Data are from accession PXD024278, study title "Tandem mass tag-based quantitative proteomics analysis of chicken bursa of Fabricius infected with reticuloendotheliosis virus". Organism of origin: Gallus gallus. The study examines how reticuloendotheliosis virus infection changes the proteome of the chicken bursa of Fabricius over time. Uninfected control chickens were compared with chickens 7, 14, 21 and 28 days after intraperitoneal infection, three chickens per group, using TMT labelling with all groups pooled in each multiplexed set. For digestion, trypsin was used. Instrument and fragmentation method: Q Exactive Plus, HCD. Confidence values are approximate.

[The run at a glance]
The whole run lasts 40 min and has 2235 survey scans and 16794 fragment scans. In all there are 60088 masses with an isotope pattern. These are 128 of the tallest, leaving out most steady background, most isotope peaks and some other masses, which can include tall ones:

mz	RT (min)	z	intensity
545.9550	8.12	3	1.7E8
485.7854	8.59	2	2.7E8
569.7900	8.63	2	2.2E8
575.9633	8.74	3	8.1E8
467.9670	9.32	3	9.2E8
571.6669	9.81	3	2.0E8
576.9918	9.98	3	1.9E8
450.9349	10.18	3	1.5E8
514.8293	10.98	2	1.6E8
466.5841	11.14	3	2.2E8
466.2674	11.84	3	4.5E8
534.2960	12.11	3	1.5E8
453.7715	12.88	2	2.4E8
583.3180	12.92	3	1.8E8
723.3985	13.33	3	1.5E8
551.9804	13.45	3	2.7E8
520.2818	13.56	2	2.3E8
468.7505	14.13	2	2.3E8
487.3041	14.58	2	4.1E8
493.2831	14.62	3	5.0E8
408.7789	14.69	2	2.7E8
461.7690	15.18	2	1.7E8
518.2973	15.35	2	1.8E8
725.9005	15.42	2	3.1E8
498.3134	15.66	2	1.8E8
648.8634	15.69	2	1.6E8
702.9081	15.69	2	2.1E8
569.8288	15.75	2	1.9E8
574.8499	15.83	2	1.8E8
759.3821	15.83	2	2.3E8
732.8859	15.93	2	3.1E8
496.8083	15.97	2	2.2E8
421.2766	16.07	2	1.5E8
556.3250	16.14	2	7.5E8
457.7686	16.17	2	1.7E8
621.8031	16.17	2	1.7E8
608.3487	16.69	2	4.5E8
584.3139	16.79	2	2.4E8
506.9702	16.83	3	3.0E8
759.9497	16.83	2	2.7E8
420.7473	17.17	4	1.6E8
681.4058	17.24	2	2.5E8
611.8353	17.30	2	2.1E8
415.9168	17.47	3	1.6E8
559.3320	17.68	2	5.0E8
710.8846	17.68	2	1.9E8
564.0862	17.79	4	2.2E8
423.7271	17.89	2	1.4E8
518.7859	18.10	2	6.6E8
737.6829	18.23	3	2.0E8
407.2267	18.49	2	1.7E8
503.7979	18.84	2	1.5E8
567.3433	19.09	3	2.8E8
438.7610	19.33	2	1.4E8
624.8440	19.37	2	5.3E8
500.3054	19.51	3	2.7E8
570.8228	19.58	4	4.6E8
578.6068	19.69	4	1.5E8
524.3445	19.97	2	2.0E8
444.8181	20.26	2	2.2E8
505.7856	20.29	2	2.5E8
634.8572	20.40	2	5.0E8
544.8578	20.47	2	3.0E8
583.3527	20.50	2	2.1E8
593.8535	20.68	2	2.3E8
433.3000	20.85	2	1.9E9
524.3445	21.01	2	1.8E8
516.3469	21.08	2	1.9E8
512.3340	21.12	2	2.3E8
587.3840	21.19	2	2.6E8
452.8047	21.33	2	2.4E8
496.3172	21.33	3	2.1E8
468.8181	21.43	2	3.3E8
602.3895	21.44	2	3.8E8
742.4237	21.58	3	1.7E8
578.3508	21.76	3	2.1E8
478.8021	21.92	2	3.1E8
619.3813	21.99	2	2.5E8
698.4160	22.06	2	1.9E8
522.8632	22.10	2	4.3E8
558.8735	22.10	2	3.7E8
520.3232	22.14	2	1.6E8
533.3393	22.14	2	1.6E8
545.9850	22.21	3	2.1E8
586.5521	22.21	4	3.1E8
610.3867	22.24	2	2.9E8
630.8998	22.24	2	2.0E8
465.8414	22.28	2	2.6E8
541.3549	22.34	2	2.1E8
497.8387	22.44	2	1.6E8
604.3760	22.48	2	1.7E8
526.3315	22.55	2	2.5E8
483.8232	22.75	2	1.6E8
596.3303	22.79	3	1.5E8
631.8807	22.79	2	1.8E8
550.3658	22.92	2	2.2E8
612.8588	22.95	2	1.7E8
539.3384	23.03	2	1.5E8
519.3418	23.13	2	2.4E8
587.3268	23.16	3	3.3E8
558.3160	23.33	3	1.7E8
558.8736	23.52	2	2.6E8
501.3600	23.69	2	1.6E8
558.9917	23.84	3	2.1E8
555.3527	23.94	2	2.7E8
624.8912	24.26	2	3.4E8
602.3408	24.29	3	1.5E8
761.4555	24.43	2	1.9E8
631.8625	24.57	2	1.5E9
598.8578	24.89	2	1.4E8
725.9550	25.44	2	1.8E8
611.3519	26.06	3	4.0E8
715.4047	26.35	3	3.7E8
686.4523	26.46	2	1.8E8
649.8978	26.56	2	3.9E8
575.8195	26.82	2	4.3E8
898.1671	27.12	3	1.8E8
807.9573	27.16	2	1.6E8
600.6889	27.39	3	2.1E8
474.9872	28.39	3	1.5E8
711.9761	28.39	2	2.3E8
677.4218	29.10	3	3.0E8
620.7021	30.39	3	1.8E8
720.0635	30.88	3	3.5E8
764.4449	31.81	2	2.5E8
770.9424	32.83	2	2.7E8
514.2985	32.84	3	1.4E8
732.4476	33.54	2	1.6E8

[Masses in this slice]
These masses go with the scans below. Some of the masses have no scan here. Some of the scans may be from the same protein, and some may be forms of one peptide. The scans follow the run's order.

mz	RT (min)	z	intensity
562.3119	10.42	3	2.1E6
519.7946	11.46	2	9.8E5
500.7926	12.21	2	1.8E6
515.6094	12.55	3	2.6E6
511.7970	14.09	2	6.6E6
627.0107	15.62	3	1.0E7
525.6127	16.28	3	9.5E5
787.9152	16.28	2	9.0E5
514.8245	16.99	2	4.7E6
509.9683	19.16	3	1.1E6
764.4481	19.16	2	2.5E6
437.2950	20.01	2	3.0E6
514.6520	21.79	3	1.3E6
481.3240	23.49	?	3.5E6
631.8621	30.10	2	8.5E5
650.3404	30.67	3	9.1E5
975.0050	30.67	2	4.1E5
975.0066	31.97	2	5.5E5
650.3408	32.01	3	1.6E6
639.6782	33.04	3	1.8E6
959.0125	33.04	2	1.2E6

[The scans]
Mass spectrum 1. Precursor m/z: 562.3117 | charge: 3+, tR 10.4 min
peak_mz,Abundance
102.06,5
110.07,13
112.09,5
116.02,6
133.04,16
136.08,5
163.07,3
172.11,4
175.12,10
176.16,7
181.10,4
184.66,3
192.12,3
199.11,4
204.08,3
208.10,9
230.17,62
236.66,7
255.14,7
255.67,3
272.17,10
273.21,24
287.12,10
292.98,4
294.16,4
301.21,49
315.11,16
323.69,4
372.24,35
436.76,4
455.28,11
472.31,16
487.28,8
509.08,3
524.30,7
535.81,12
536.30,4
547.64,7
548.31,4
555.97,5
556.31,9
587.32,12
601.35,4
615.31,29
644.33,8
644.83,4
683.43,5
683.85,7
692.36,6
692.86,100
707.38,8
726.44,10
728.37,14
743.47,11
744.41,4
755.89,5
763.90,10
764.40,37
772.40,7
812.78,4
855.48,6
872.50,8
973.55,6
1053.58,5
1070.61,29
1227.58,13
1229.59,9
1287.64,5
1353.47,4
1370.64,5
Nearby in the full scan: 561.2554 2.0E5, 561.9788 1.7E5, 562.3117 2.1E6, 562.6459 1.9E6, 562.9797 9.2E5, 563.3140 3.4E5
Possible peptides:
1) (+229.16)-APGC(+57.02)PTEGGK(+229.16)PR (prob. 99%)
Peak identities: 102.06 immonium E; 112.09 immonium R-NH3; 133.04 immonium C(cam); 175.12 y1; 181.10 int PT-H2O; 199.11 int PT; 230.17 intact tag; 255.14 y2-NH3; 272.17 y2; 273.21 a1; 301.21 b1; 315.11 int PGC(+57.02); 372.24 y5++; 436.76 y6++; 455.28 b3; 472.31 int GGK(+229.16); 487.28 y7++; 535.81 y8++; 556.31 precursor-H2O+++; 587.32 a4; 601.35 int EGGK(+229.16); 615.31 b4; 644.33 y10++; 683.85 y11-H2O++; 692.86 y11++; 707.38 b10++; 726.44 y5-NH3; 743.47 y5; 855.48 y6-NH3; 872.50 y6; 973.55 y7; 1053.58 y8-NH3; 1070.61 y8; 1287.64 y10

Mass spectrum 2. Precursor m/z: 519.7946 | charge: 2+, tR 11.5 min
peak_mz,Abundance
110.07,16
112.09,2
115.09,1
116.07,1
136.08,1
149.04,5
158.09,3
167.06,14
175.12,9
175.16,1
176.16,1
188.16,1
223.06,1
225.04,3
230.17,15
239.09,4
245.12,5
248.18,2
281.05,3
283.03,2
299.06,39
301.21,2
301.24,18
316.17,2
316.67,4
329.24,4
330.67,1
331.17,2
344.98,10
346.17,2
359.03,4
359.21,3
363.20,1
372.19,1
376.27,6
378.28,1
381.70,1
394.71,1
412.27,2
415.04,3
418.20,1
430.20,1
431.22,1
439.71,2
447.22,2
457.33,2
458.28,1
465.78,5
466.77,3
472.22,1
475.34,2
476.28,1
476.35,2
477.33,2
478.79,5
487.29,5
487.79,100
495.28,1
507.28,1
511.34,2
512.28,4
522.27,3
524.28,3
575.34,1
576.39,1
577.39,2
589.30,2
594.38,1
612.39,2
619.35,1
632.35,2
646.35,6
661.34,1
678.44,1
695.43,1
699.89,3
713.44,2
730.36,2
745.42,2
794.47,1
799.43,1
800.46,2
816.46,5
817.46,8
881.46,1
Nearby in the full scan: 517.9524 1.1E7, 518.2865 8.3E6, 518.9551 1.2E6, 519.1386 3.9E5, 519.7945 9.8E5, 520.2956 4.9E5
Possible peptides:
1) (+229.16)-VM(+15.99)VTTSR (prob. 90%)
Peak identities: 112.09 immonium R-NH3; 158.09 y1-NH3; 175.12 y1; 230.17 intact tag; 245.12 y2-NH3; 301.24 a1; 329.24 b1; 346.17 y3-NH3; 363.20 y3; 412.27 b2-CH4SO; 447.22 y4-NH3; 476.28 b2; 487.79 precursor-CH4SO++; 511.34 b3-CH4SO; 575.34 b3; 612.39 b4-CH4SO; 646.35 y6-CH4SO; 713.44 b5-CH4SO

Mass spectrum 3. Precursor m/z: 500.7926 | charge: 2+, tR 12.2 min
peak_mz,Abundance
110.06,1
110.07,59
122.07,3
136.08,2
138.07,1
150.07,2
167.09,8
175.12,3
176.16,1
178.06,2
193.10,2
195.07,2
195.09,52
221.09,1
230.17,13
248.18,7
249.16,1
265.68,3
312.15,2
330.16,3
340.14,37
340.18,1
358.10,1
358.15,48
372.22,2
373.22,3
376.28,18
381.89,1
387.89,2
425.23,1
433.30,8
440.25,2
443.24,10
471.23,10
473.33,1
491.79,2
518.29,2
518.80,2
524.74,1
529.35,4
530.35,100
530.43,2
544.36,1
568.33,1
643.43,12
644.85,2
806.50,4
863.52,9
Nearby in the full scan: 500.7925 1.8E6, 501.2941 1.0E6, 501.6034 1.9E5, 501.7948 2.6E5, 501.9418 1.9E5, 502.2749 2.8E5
Possible peptides:
1) HGYIPGK(+229.16) (prob. 99%)
Peak identities: 110.07 immonium H; 136.08 immonium Y; 167.09 a2; 193.10 int GY-CO; 195.09 b2; 221.09 int GY; 230.17 intact tag; 330.16 a3; 340.14 b3-H2O; 358.15 b3; 376.28 y1; 433.30 y2; 443.24 a4; 471.23 b4; 491.79 precursor-H2O++; 530.35 y3; 643.43 y4; 806.50 y5; 863.52 y6

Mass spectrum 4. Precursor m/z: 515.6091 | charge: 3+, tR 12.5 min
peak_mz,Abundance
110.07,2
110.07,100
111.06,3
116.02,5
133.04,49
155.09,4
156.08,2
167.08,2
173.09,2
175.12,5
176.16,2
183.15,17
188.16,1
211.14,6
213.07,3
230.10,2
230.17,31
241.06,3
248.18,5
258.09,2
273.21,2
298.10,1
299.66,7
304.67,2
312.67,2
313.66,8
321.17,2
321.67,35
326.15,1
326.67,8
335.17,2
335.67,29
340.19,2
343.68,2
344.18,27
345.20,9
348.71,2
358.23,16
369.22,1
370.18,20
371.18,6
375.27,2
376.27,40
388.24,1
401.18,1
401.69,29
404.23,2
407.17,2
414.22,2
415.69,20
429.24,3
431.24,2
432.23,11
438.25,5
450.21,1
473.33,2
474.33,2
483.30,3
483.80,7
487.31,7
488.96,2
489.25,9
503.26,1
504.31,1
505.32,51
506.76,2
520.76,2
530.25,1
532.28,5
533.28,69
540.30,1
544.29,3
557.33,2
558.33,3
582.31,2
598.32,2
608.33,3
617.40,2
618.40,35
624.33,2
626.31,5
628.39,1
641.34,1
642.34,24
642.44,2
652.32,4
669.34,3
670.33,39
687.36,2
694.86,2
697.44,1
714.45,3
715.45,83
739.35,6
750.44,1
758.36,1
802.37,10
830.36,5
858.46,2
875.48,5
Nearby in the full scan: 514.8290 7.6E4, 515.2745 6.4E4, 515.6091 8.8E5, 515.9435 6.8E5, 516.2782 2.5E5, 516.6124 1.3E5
Possible peptides:
1) (+229.16)-DSTHC(+57.02)PLEK(+229.16) (prob. 99%)
Peak identities: 110.07 immonium H; 133.04 immonium C(cam); 183.15 int PL-CO; 211.14 int PL; 230.10 int C(+57.02)P-CO; 230.17 intact tag; 258.09 int C(+57.02)P; 298.10 int HC(+57.02); 326.67 b4-H2O++; 335.67 b4++; 340.19 int PLE; 345.20 b1; 358.23 y4++; 371.18 int C(+57.02)PL; 376.27 y1; 404.23 a2; 414.22 b2-H2O; 415.69 b5++; 429.24 y5-H2O++; 432.23 b2; 438.25 y5++; 487.31 y2-H2O; 505.32 y2; 520.76 b7++; 533.28 b3; 618.40 y3; 642.34 a4; 670.33 b4; 697.44 y4-H2O; 715.45 y4; 802.37 a5; 830.36 b5; 858.46 y5-NH3; 875.48 y5

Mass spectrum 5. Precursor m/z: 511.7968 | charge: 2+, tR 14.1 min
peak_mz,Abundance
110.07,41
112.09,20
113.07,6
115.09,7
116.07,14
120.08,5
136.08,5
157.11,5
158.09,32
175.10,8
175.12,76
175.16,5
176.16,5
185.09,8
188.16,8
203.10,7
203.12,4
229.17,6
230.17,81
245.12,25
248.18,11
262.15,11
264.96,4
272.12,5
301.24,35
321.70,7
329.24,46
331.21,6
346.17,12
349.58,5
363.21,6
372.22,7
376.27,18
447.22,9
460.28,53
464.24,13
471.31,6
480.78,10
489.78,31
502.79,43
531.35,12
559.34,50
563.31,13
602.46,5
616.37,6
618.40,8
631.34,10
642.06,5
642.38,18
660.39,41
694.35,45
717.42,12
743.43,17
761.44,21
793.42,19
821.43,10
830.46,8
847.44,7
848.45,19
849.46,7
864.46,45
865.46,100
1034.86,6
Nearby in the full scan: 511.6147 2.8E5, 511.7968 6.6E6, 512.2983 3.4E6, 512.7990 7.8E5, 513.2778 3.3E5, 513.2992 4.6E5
Compared with scan 2, the neutral mass is about 16.00 Da lighter. Shared peaks include that scan's b1 and y1. Shifted by that mass: scan 2's b2 to 460.28, b3 to 559.34.
Possible peptides:
1) (+229.16)-VMVTTSR (prob. 99%)
Peak identities: 112.09 immonium R-NH3; 157.11 y1-H2O; 158.09 y1-NH3; 175.12 y1; 185.09 int TT-H2O; 203.10 int TT; 230.17 intact tag; 245.12 y2-NH3; 262.15 y2; 301.24 a1; 329.24 b1; 346.17 y3-NH3; 447.22 y4-NH3; 460.28 b2; 464.24 y4; 502.79 precursor-H2O++; 531.35 a3; 559.34 b3; 563.31 y5; 642.38 b4-H2O; 660.39 b4; 694.35 y6; 743.43 b5-H2O; 761.44 b5; 830.46 b6-H2O

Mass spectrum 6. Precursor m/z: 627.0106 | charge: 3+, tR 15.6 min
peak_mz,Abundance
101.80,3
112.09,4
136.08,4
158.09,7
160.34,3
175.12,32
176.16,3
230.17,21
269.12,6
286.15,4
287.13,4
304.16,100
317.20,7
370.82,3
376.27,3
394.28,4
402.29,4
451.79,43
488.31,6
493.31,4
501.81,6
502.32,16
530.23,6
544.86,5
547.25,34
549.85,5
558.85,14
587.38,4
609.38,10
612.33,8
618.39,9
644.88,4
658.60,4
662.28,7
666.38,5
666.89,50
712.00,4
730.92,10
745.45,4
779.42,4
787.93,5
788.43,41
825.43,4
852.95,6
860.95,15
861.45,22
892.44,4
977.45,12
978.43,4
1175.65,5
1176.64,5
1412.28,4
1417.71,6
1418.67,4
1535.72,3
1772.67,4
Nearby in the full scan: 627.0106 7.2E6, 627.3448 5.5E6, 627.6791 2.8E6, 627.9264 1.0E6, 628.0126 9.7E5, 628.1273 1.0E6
Possible peptides:
1) (+229.16)-SIK(+229.16)DTITN(+0.98)QDER (prob. 99%)
Peak identities: 112.09 immonium R-NH3; 158.09 y1-NH3; 175.12 y1; 230.17 intact tag; 286.15 y2-H2O; 287.13 y2-NH3; 304.16 y2; 317.20 b1; 394.28 b3++; 402.29 a2; 451.79 b4++; 493.31 b5-H2O++; 502.32 b5++; 547.25 y4; 549.85 b6-H2O++; 558.85 b6++; 609.38 b7++; 662.28 y5; 666.89 b8++; 730.92 b9++; 788.43 b10++; 852.95 b11++; 977.45 y8

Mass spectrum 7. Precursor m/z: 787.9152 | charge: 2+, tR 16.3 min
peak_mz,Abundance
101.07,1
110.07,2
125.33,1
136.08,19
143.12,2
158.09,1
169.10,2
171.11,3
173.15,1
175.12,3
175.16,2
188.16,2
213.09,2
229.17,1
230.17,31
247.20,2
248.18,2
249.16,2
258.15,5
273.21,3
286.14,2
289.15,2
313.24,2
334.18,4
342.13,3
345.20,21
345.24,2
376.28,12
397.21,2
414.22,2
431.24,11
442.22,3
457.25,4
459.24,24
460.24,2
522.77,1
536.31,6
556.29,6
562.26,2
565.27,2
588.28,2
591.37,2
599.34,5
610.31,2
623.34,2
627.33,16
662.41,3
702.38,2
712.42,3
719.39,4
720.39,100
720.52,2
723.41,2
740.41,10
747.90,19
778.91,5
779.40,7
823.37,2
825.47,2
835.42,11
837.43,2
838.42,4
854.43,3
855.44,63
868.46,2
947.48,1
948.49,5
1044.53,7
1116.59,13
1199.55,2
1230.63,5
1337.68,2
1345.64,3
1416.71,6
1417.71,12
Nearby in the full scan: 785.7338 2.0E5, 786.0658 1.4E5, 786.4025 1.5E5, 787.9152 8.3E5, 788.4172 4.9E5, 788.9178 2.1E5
Possible peptides:
1) (+229.16)-DNPALDPSC(+57.02)K(+229.16) (prob. 99%)
Peak identities: 169.10 int PA; 213.09 int DP; 230.17 intact tag; 345.20 b1; 376.28 y1; 397.21 int PALD; 431.24 a2; 442.22 b2-NH3; 459.24 b2; 536.31 y2; 556.29 b3; 599.34 a4; 610.31 b4-NH3; 623.34 y3; 627.33 b4; 702.38 y4-H2O; 712.42 a5; 720.39 y4; 740.41 b5; 778.91 precursor-H2O++; 779.40 precursor-NH3++; 835.42 y5; 837.43 b6-H2O; 838.42 b6-NH3; 855.44 b6; 948.49 y6; 1116.59 y8; 1199.55 b9; 1230.63 y9

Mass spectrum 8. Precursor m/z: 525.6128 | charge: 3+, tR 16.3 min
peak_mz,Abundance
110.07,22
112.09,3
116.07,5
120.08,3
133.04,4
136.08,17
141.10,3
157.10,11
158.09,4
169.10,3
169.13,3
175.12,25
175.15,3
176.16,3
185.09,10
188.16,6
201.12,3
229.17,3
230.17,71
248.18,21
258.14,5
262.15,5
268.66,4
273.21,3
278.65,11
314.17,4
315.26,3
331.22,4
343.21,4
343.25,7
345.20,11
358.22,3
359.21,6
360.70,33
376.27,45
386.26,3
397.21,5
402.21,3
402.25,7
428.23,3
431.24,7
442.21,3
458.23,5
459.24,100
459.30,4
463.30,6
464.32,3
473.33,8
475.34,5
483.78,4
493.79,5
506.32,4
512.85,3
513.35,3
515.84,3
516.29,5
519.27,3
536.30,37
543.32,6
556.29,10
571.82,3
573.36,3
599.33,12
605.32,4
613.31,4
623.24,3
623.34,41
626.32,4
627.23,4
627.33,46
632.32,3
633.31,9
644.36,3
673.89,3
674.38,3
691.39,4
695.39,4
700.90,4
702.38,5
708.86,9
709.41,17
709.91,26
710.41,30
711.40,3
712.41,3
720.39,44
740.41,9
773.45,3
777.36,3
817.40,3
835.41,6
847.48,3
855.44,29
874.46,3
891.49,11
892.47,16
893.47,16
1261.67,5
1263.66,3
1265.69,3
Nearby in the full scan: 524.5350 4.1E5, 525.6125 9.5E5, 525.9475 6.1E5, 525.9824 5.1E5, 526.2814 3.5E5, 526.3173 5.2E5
The same neutral mass as scan 7, in a different charge state and at about the same time. The peaks in common include scan 7's b4, b5, b6, y1, y2, y3, y4 and y5.
Possible peptides:
1) (+229.16)-DNPALDPSC(+57.02)K(+229.16) (prob. 99%)
Peak identities: 133.04 immonium C(cam); 141.10 int PA-CO; 157.10 int PS-CO; 169.10 int PA; 185.09 int PS; 230.17 intact tag; 268.66 y2++; 345.20 b1; 360.70 y4++; 376.27 y1; 397.21 int PALD; 431.24 a2; 442.21 b2-NH3; 459.24 b2; 536.30 y2; 556.29 b3; 599.33 a4; 605.32 y3-H2O; 623.34 y3; 627.33 b4; 702.38 y4-H2O; 720.39 y4; 740.41 b5; 817.40 y5-H2O; 835.41 y5; 855.44 b6

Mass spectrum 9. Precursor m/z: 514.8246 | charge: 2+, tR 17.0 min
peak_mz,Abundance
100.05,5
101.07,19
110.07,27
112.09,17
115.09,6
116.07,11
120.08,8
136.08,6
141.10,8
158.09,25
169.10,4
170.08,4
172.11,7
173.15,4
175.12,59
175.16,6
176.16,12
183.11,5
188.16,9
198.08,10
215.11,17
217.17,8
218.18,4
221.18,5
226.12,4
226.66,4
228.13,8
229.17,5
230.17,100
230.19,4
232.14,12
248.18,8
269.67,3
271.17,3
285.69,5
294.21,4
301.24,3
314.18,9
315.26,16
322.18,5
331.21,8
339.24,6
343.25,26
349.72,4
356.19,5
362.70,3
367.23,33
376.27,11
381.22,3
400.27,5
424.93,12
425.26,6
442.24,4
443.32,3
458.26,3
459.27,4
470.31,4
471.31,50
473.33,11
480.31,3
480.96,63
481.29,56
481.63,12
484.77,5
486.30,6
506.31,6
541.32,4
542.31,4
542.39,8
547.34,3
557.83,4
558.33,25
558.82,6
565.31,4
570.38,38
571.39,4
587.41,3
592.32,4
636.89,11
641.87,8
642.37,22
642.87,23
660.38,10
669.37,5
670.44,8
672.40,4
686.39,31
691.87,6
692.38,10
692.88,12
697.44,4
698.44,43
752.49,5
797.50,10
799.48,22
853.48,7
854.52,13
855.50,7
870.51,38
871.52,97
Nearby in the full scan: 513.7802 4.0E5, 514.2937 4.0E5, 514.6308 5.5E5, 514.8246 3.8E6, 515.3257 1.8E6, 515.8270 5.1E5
Possible peptides:
1) (+229.16)-LQVQVGR (prob. 99%)
Peak identities: 101.07 immonium Q; 112.09 immonium R-NH3; 158.09 y1-NH3; 175.12 y1; 215.11 y2-NH3; 230.17 intact tag; 232.14 y2; 314.18 y3-NH3; 315.26 a1; 331.21 y3; 343.25 b1; 356.19 int QVQ; 442.24 y4-NH3; 443.32 a2; 459.27 y4; 471.31 b2; 506.31 precursor-NH3++; 541.32 y5-NH3; 542.39 a3; 558.33 y5; 570.38 b3; 669.37 y6-NH3; 670.44 a4; 686.39 y6; 698.44 b4; 797.50 b5; 854.52 b6

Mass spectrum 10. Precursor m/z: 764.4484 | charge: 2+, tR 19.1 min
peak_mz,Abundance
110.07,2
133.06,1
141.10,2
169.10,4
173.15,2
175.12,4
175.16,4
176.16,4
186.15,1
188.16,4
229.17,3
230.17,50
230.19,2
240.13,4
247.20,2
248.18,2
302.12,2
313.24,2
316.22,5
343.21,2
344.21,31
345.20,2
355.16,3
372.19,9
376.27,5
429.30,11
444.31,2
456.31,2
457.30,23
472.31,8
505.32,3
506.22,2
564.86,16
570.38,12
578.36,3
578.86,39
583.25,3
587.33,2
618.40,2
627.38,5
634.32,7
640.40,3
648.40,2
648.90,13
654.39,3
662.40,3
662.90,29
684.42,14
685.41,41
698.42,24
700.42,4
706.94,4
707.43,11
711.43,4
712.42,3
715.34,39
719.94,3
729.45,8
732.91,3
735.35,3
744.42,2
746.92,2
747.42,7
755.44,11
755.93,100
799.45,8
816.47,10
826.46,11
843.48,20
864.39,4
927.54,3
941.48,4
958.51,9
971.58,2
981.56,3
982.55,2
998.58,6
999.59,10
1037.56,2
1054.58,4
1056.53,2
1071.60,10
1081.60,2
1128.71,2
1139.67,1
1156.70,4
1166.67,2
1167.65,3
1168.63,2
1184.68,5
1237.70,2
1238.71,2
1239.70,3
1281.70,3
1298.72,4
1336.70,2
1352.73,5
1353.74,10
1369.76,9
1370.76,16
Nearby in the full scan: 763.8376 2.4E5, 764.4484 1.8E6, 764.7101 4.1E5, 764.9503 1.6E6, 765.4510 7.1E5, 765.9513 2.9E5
Possible peptides:
1) (+229.16)-NILDNK(+229.16)PAAN (prob. 99%)
Peak identities: 133.06 y1; 141.10 int PA-CO; 169.10 int PA; 230.17 intact tag; 240.13 int PAA; 316.22 a1; 344.21 b1; 355.16 y4-NH3; 372.19 y4; 429.30 a2; 444.31 int NK(+229.16)-CO; 457.30 b2; 472.31 int NK(+229.16); 570.38 b3; 578.86 b6++; 587.33 int DNK(+229.16); 627.38 b7++; 640.40 int NK(+229.16)PA; 654.39 b8-NH3++; 662.90 b8++; 685.41 b4; 698.42 b9++; 712.42 y5-NH3; 729.45 y5; 755.44 precursor-H2O++; 755.93 precursor-NH3++; 799.45 b5; 826.46 y6-NH3; 843.48 y6; 941.48 y7-NH3; 958.51 y7; 1071.60 y8; 1128.71 a6; 1156.70 b6; 1166.67 y9-H2O; 1167.65 y9-NH3; 1184.68 y9

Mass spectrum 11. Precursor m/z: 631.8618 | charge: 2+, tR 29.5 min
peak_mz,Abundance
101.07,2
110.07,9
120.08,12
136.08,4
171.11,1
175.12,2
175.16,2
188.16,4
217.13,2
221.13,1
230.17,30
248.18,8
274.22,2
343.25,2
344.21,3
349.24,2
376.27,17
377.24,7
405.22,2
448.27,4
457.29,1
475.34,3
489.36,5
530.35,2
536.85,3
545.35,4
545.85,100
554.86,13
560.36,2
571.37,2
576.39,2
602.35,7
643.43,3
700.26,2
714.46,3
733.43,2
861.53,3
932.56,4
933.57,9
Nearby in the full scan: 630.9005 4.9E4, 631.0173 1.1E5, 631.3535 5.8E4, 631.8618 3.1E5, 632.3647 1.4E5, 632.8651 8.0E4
Possible peptides: no reliable match

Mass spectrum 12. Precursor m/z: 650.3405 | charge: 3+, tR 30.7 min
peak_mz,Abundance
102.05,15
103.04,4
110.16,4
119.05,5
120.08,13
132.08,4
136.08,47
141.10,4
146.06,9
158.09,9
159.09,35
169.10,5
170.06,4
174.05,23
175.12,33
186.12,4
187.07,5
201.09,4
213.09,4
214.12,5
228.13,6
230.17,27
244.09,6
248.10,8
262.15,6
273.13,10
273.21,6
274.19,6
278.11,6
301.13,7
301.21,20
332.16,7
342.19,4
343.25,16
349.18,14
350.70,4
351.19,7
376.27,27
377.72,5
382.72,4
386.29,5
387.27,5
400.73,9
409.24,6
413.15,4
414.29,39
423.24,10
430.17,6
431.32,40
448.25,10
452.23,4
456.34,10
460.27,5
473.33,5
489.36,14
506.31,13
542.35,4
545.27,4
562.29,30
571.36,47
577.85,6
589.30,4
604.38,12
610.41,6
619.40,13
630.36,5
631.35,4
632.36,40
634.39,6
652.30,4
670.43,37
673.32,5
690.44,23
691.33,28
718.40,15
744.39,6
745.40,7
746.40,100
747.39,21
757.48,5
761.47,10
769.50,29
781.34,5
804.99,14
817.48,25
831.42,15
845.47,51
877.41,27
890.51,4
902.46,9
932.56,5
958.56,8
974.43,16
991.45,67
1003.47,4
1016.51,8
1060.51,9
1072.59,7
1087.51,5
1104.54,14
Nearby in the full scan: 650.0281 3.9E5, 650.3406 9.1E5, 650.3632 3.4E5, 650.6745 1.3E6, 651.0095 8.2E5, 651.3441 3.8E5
Possible peptides:
1) (+229.16)-AIW(+31.99)NVINWENVSSR (prob. 90%)
Peak identities: 102.05 immonium E; 158.09 y1-NH3; 159.09 immonium W; 175.12 y1; 186.12 int NV-CO; 214.12 int NV; 228.13 int IN; 230.17 intact tag; 244.09 int EN; 262.15 y2; 273.13 y5-NH3++; 273.21 a1; 301.13 int NW; 301.21 b1; 332.16 y3-NH3; 349.18 y3; 386.29 a2; 414.29 b2; 430.17 int NWE; 448.25 y4; 545.27 y5-NH3; 562.29 y5; 632.36 b3; 673.32 y6-H2O; 691.33 y6; 746.40 b4; 817.48 a5; 845.47 b5; 877.41 y7; 958.56 b6; 974.43 y8-NH3; 991.45 y8; 1072.59 b7; 1087.51 y9-NH3; 1104.54 y9

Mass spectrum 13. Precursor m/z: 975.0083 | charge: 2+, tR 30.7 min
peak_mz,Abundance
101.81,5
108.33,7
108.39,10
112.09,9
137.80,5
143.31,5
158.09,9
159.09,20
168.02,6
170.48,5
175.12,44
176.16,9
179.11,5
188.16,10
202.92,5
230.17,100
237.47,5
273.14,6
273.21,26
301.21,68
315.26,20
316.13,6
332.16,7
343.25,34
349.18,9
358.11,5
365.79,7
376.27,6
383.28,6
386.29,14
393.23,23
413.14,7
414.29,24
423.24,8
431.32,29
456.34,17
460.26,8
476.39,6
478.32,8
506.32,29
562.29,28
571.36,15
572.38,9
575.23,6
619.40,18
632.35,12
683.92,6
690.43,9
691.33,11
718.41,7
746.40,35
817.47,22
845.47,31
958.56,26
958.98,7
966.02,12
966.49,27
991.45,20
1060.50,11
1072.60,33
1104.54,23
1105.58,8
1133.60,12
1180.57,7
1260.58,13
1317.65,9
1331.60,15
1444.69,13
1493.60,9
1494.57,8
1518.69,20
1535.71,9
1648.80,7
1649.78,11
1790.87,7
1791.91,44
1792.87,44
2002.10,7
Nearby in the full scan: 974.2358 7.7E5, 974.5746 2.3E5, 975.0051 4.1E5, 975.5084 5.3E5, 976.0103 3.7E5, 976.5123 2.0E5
Same neutral mass as scan 12, at another charge and at about the same time. Recurring here: scan 12's b6, b7, y1, y3, y5, y6, y8 and y9.
Possible peptides:
1) (+229.16)-AIW(+31.99)NVINWENVSSR (prob. 90%)
Peak identities: 112.09 immonium R-NH3; 158.09 y1-NH3; 159.09 immonium W; 175.12 y1; 230.17 intact tag; 273.21 a1; 301.21 b1; 316.13 int WE; 332.16 y3-NH3; 349.18 y3; 386.29 a2; 414.29 b2; 562.29 y5; 632.35 b3; 691.33 y6; 718.41 a4; 746.40 b4; 817.47 a5; 845.47 b5; 958.56 b6; 966.49 precursor-NH3++; 991.45 y8; 1072.60 b7; 1104.54 y9; 1317.65 y11; 1518.69 y12-NH3; 1535.71 y12; 1648.80 y13

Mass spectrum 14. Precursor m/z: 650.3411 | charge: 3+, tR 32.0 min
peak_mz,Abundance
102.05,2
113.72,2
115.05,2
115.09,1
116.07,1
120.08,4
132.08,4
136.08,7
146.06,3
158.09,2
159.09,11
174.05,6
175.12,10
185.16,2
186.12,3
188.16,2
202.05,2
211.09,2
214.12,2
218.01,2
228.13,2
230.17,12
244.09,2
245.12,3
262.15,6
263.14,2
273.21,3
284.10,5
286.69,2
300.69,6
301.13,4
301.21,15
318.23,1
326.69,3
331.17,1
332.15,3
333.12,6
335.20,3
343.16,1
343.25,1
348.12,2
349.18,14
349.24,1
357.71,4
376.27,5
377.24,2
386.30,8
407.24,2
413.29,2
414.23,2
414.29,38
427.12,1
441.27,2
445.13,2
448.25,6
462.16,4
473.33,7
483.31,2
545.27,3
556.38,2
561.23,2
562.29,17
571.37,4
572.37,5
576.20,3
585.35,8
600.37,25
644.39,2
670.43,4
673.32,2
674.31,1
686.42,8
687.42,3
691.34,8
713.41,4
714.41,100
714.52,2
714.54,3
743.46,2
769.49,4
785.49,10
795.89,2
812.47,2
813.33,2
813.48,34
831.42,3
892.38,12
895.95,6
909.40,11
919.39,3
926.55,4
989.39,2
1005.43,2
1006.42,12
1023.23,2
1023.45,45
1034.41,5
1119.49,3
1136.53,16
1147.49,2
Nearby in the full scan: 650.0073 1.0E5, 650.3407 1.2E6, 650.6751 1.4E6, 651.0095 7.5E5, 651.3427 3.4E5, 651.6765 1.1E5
The same neutral mass as scan 13, at another charge. A modification may sit on another residue here, which would move the fragments between the two sites. Recurring here: scan 13's b1, b2, y1, y3, y5 and y6.
Possible peptides:
1) (+229.16)-AIWNVINW(+31.99)ENVSSR (prob. 90%)
Peak identities: 102.05 immonium E; 158.09 y1-NH3; 159.09 immonium W; 175.12 y1; 186.12 int NV-CO; 214.12 int NV; 228.13 int IN; 230.17 intact tag; 244.09 int EN; 245.12 y2-NH3; 262.15 y2; 273.21 a1; 301.13 int WN; 301.21 b1; 331.17 y3-H2O; 332.15 y3-NH3; 333.12 int NW(+31.99); 348.12 int W(+31.99)E; 349.18 y3; 386.30 a2; 414.29 b2; 448.25 y4; 462.16 int NW(+31.99)E; 545.27 y5-NH3; 561.23 int W(+31.99)ENV; 562.29 y5; 572.37 a3; 576.20 int NW(+31.99)EN; 600.37 b3; 673.32 y6-H2O; 674.31 y6-NH3; 686.42 a4; 691.34 y6; 714.41 b4; 785.49 a5; 813.48 b5; 892.38 y7-NH3; 909.40 y7; 1005.43 y8-H2O; 1006.42 y8-NH3; 1023.45 y8; 1119.49 y9-NH3; 1136.53 y9

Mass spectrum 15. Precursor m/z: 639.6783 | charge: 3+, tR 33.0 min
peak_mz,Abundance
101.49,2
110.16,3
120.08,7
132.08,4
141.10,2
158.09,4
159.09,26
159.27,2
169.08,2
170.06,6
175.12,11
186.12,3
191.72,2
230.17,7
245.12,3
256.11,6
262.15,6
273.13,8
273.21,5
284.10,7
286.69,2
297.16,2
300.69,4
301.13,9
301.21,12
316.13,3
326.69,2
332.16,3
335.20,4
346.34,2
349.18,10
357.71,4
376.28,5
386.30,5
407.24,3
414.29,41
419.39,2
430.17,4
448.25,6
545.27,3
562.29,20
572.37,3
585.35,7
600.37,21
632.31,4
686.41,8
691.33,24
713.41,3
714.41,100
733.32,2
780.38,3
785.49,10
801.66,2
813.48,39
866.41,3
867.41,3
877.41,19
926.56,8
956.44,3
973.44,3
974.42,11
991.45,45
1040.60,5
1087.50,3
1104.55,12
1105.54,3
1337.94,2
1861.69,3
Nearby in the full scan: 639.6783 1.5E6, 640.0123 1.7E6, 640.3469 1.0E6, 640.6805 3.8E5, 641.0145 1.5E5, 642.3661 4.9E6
Compared with scan 12, the neutral mass is about 31.99 Da lighter. Recurring here: scan 12's y2, y3, y4, y5, y6, y7, y8 and y9. Shifted by that mass: that scan's b3 to 600.37, b4 to 714.41, b5 to 813.48, b6 to 926.56, b7 to 1040.60.
Possible peptides:
1) (+229.16)-AIWNVINWENVSSR (prob. 99%)
Peak identities: 158.09 y1-NH3; 159.09 immonium W; 175.12 y1; 230.17 intact tag; 245.12 y2-NH3; 262.15 y2; 273.13 y5-NH3++; 273.21 a1; 301.13 int WN; 301.21 b1; 316.13 int WE; 332.16 y3-NH3; 349.18 y3; 386.30 a2; 414.29 b2; 430.17 int NWE; 448.25 y4; 545.27 y5-NH3; 562.29 y5; 572.37 a3; 600.37 b3; 686.41 a4; 691.33 y6; 714.41 b4; 813.48 b5; 877.41 y7; 926.56 b6; 973.44 y8-H2O; 974.42 y8-NH3; 991.45 y8; 1040.60 b7; 1087.50 y9-NH3; 1104.55 y9

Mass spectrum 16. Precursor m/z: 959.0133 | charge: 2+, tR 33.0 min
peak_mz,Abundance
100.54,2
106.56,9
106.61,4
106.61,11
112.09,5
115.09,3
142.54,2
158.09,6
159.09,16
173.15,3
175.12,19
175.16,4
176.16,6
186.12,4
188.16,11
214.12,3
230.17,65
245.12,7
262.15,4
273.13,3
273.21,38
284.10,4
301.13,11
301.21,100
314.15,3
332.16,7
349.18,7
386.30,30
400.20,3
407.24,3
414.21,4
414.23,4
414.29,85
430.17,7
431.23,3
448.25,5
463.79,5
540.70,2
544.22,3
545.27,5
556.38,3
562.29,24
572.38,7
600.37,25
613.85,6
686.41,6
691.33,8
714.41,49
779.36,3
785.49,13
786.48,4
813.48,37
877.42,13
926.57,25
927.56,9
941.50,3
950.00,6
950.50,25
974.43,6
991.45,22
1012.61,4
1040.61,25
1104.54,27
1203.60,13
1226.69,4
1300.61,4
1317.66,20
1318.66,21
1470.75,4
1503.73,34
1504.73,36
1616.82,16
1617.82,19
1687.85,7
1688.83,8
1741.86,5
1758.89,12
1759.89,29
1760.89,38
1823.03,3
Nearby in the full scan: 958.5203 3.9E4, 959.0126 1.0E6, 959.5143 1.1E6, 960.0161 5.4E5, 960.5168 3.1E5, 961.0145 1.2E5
The same neutral mass as scan 15, in a different charge state and at about the same time. Recurring here: that scan's y2, y3, y4, y5, y6, y7, y8 and y9.
Possible peptides:
1) (+229.16)-AIWNVINWENVSSR (prob. 99%)
Peak identities: 112.09 immonium R-NH3; 158.09 y1-NH3; 159.09 immonium W; 175.12 y1; 186.12 int NV-CO; 214.12 int NV; 230.17 intact tag; 245.12 y2-NH3; 262.15 y2; 273.13 int WN-CO; 273.21 a1; 301.13 int WN; 301.21 b1; 332.16 y3-NH3; 349.18 y3; 386.30 a2; 400.20 int WNV; 414.29 b2; 430.17 int NWE; 431.23 y4-NH3; 448.25 y4; 544.22 int NWEN; 545.27 y5-NH3; 562.29 y5; 572.38 a3; 600.37 b3; 686.41 a4; 691.33 y6; 714.41 b4; 785.49 a5; 813.48 b5; 877.42 y7; 926.57 b6; 950.00 precursor-H2O++; 950.50 precursor-NH3++; 974.43 y8-NH3; 991.45 y8; 1012.61 a7; 1040.61 b7; 1104.54 y9; 1203.60 y10; 1226.69 b8; 1300.61 y11-NH3; 1317.66 y11; 1318.66 y11 iso1; 1503.73 y12; 1504.73 y12 iso1; 1616.82 y13; 1617.82 y13 iso1

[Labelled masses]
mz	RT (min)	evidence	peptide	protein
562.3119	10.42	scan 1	(+229.16)-APGC(+57.02)PTEGGK(+229.16)PR	CORO1C
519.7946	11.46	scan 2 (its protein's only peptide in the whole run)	(+229.16)-VM(+15.99)VTTSR	IMP4 (rests on one peptide)
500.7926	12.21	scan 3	HGYIPGK(+229.16)	CORO1C
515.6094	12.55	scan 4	(+229.16)-DSTHC(+57.02)PLEK(+229.16)	VPS41
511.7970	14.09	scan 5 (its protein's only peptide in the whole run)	(+229.16)-VMVTTSR	IMP4 (rests on one peptide)
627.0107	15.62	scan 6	(+229.16)-SIK(+229.16)DTITN(+0.98)QDER	CORO1C
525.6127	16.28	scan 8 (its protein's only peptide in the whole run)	(+229.16)-DNPALDPSC(+57.02)K(+229.16)	HECTD3 (rests on one peptide)
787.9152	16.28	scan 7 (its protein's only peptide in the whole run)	(+229.16)-DNPALDPSC(+57.02)K(+229.16)	HECTD3 (rests on one peptide)
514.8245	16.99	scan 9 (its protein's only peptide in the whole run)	(+229.16)-LQVQVGR	SERPING1 (rests on one peptide)
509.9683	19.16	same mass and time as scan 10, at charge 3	(+229.16)-NILDNK(+229.16)PAAN	CORO1C
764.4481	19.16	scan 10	(+229.16)-NILDNK(+229.16)PAAN	CORO1C
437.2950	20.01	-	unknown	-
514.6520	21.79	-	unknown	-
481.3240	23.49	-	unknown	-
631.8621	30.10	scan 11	unknown	-
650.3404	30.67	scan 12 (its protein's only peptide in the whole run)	(+229.16)-AIW(+31.99)NVINWENVSSR	a variant or close relative of MNSOD (rests on one peptide)
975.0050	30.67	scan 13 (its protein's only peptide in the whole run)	(+229.16)-AIW(+31.99)NVINWENVSSR	a variant or close relative of MNSOD (rests on one peptide)
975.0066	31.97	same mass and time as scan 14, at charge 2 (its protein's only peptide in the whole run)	(+229.16)-AIWNVINW(+31.99)ENVSSR	a variant or close relative of MNSOD (rests on one peptide)
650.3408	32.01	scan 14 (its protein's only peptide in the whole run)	(+229.16)-AIWNVINW(+31.99)ENVSSR	a variant or close relative of MNSOD (rests on one peptide)
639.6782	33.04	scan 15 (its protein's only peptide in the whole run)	(+229.16)-AIWNVINWENVSSR	a variant or close relative of MNSOD (rests on one peptide)
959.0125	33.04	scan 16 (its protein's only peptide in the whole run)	(+229.16)-AIWNVINWENVSSR	a variant or close relative of MNSOD (rests on one peptide)

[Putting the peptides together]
- Scans 1, 3, 6 and 10: 4 peptides of Coronin (CORO1C, A0A8V0ZR80). These scans cover residues 166-177, 757-763, 773-782 and 815-826 of its 839 residues.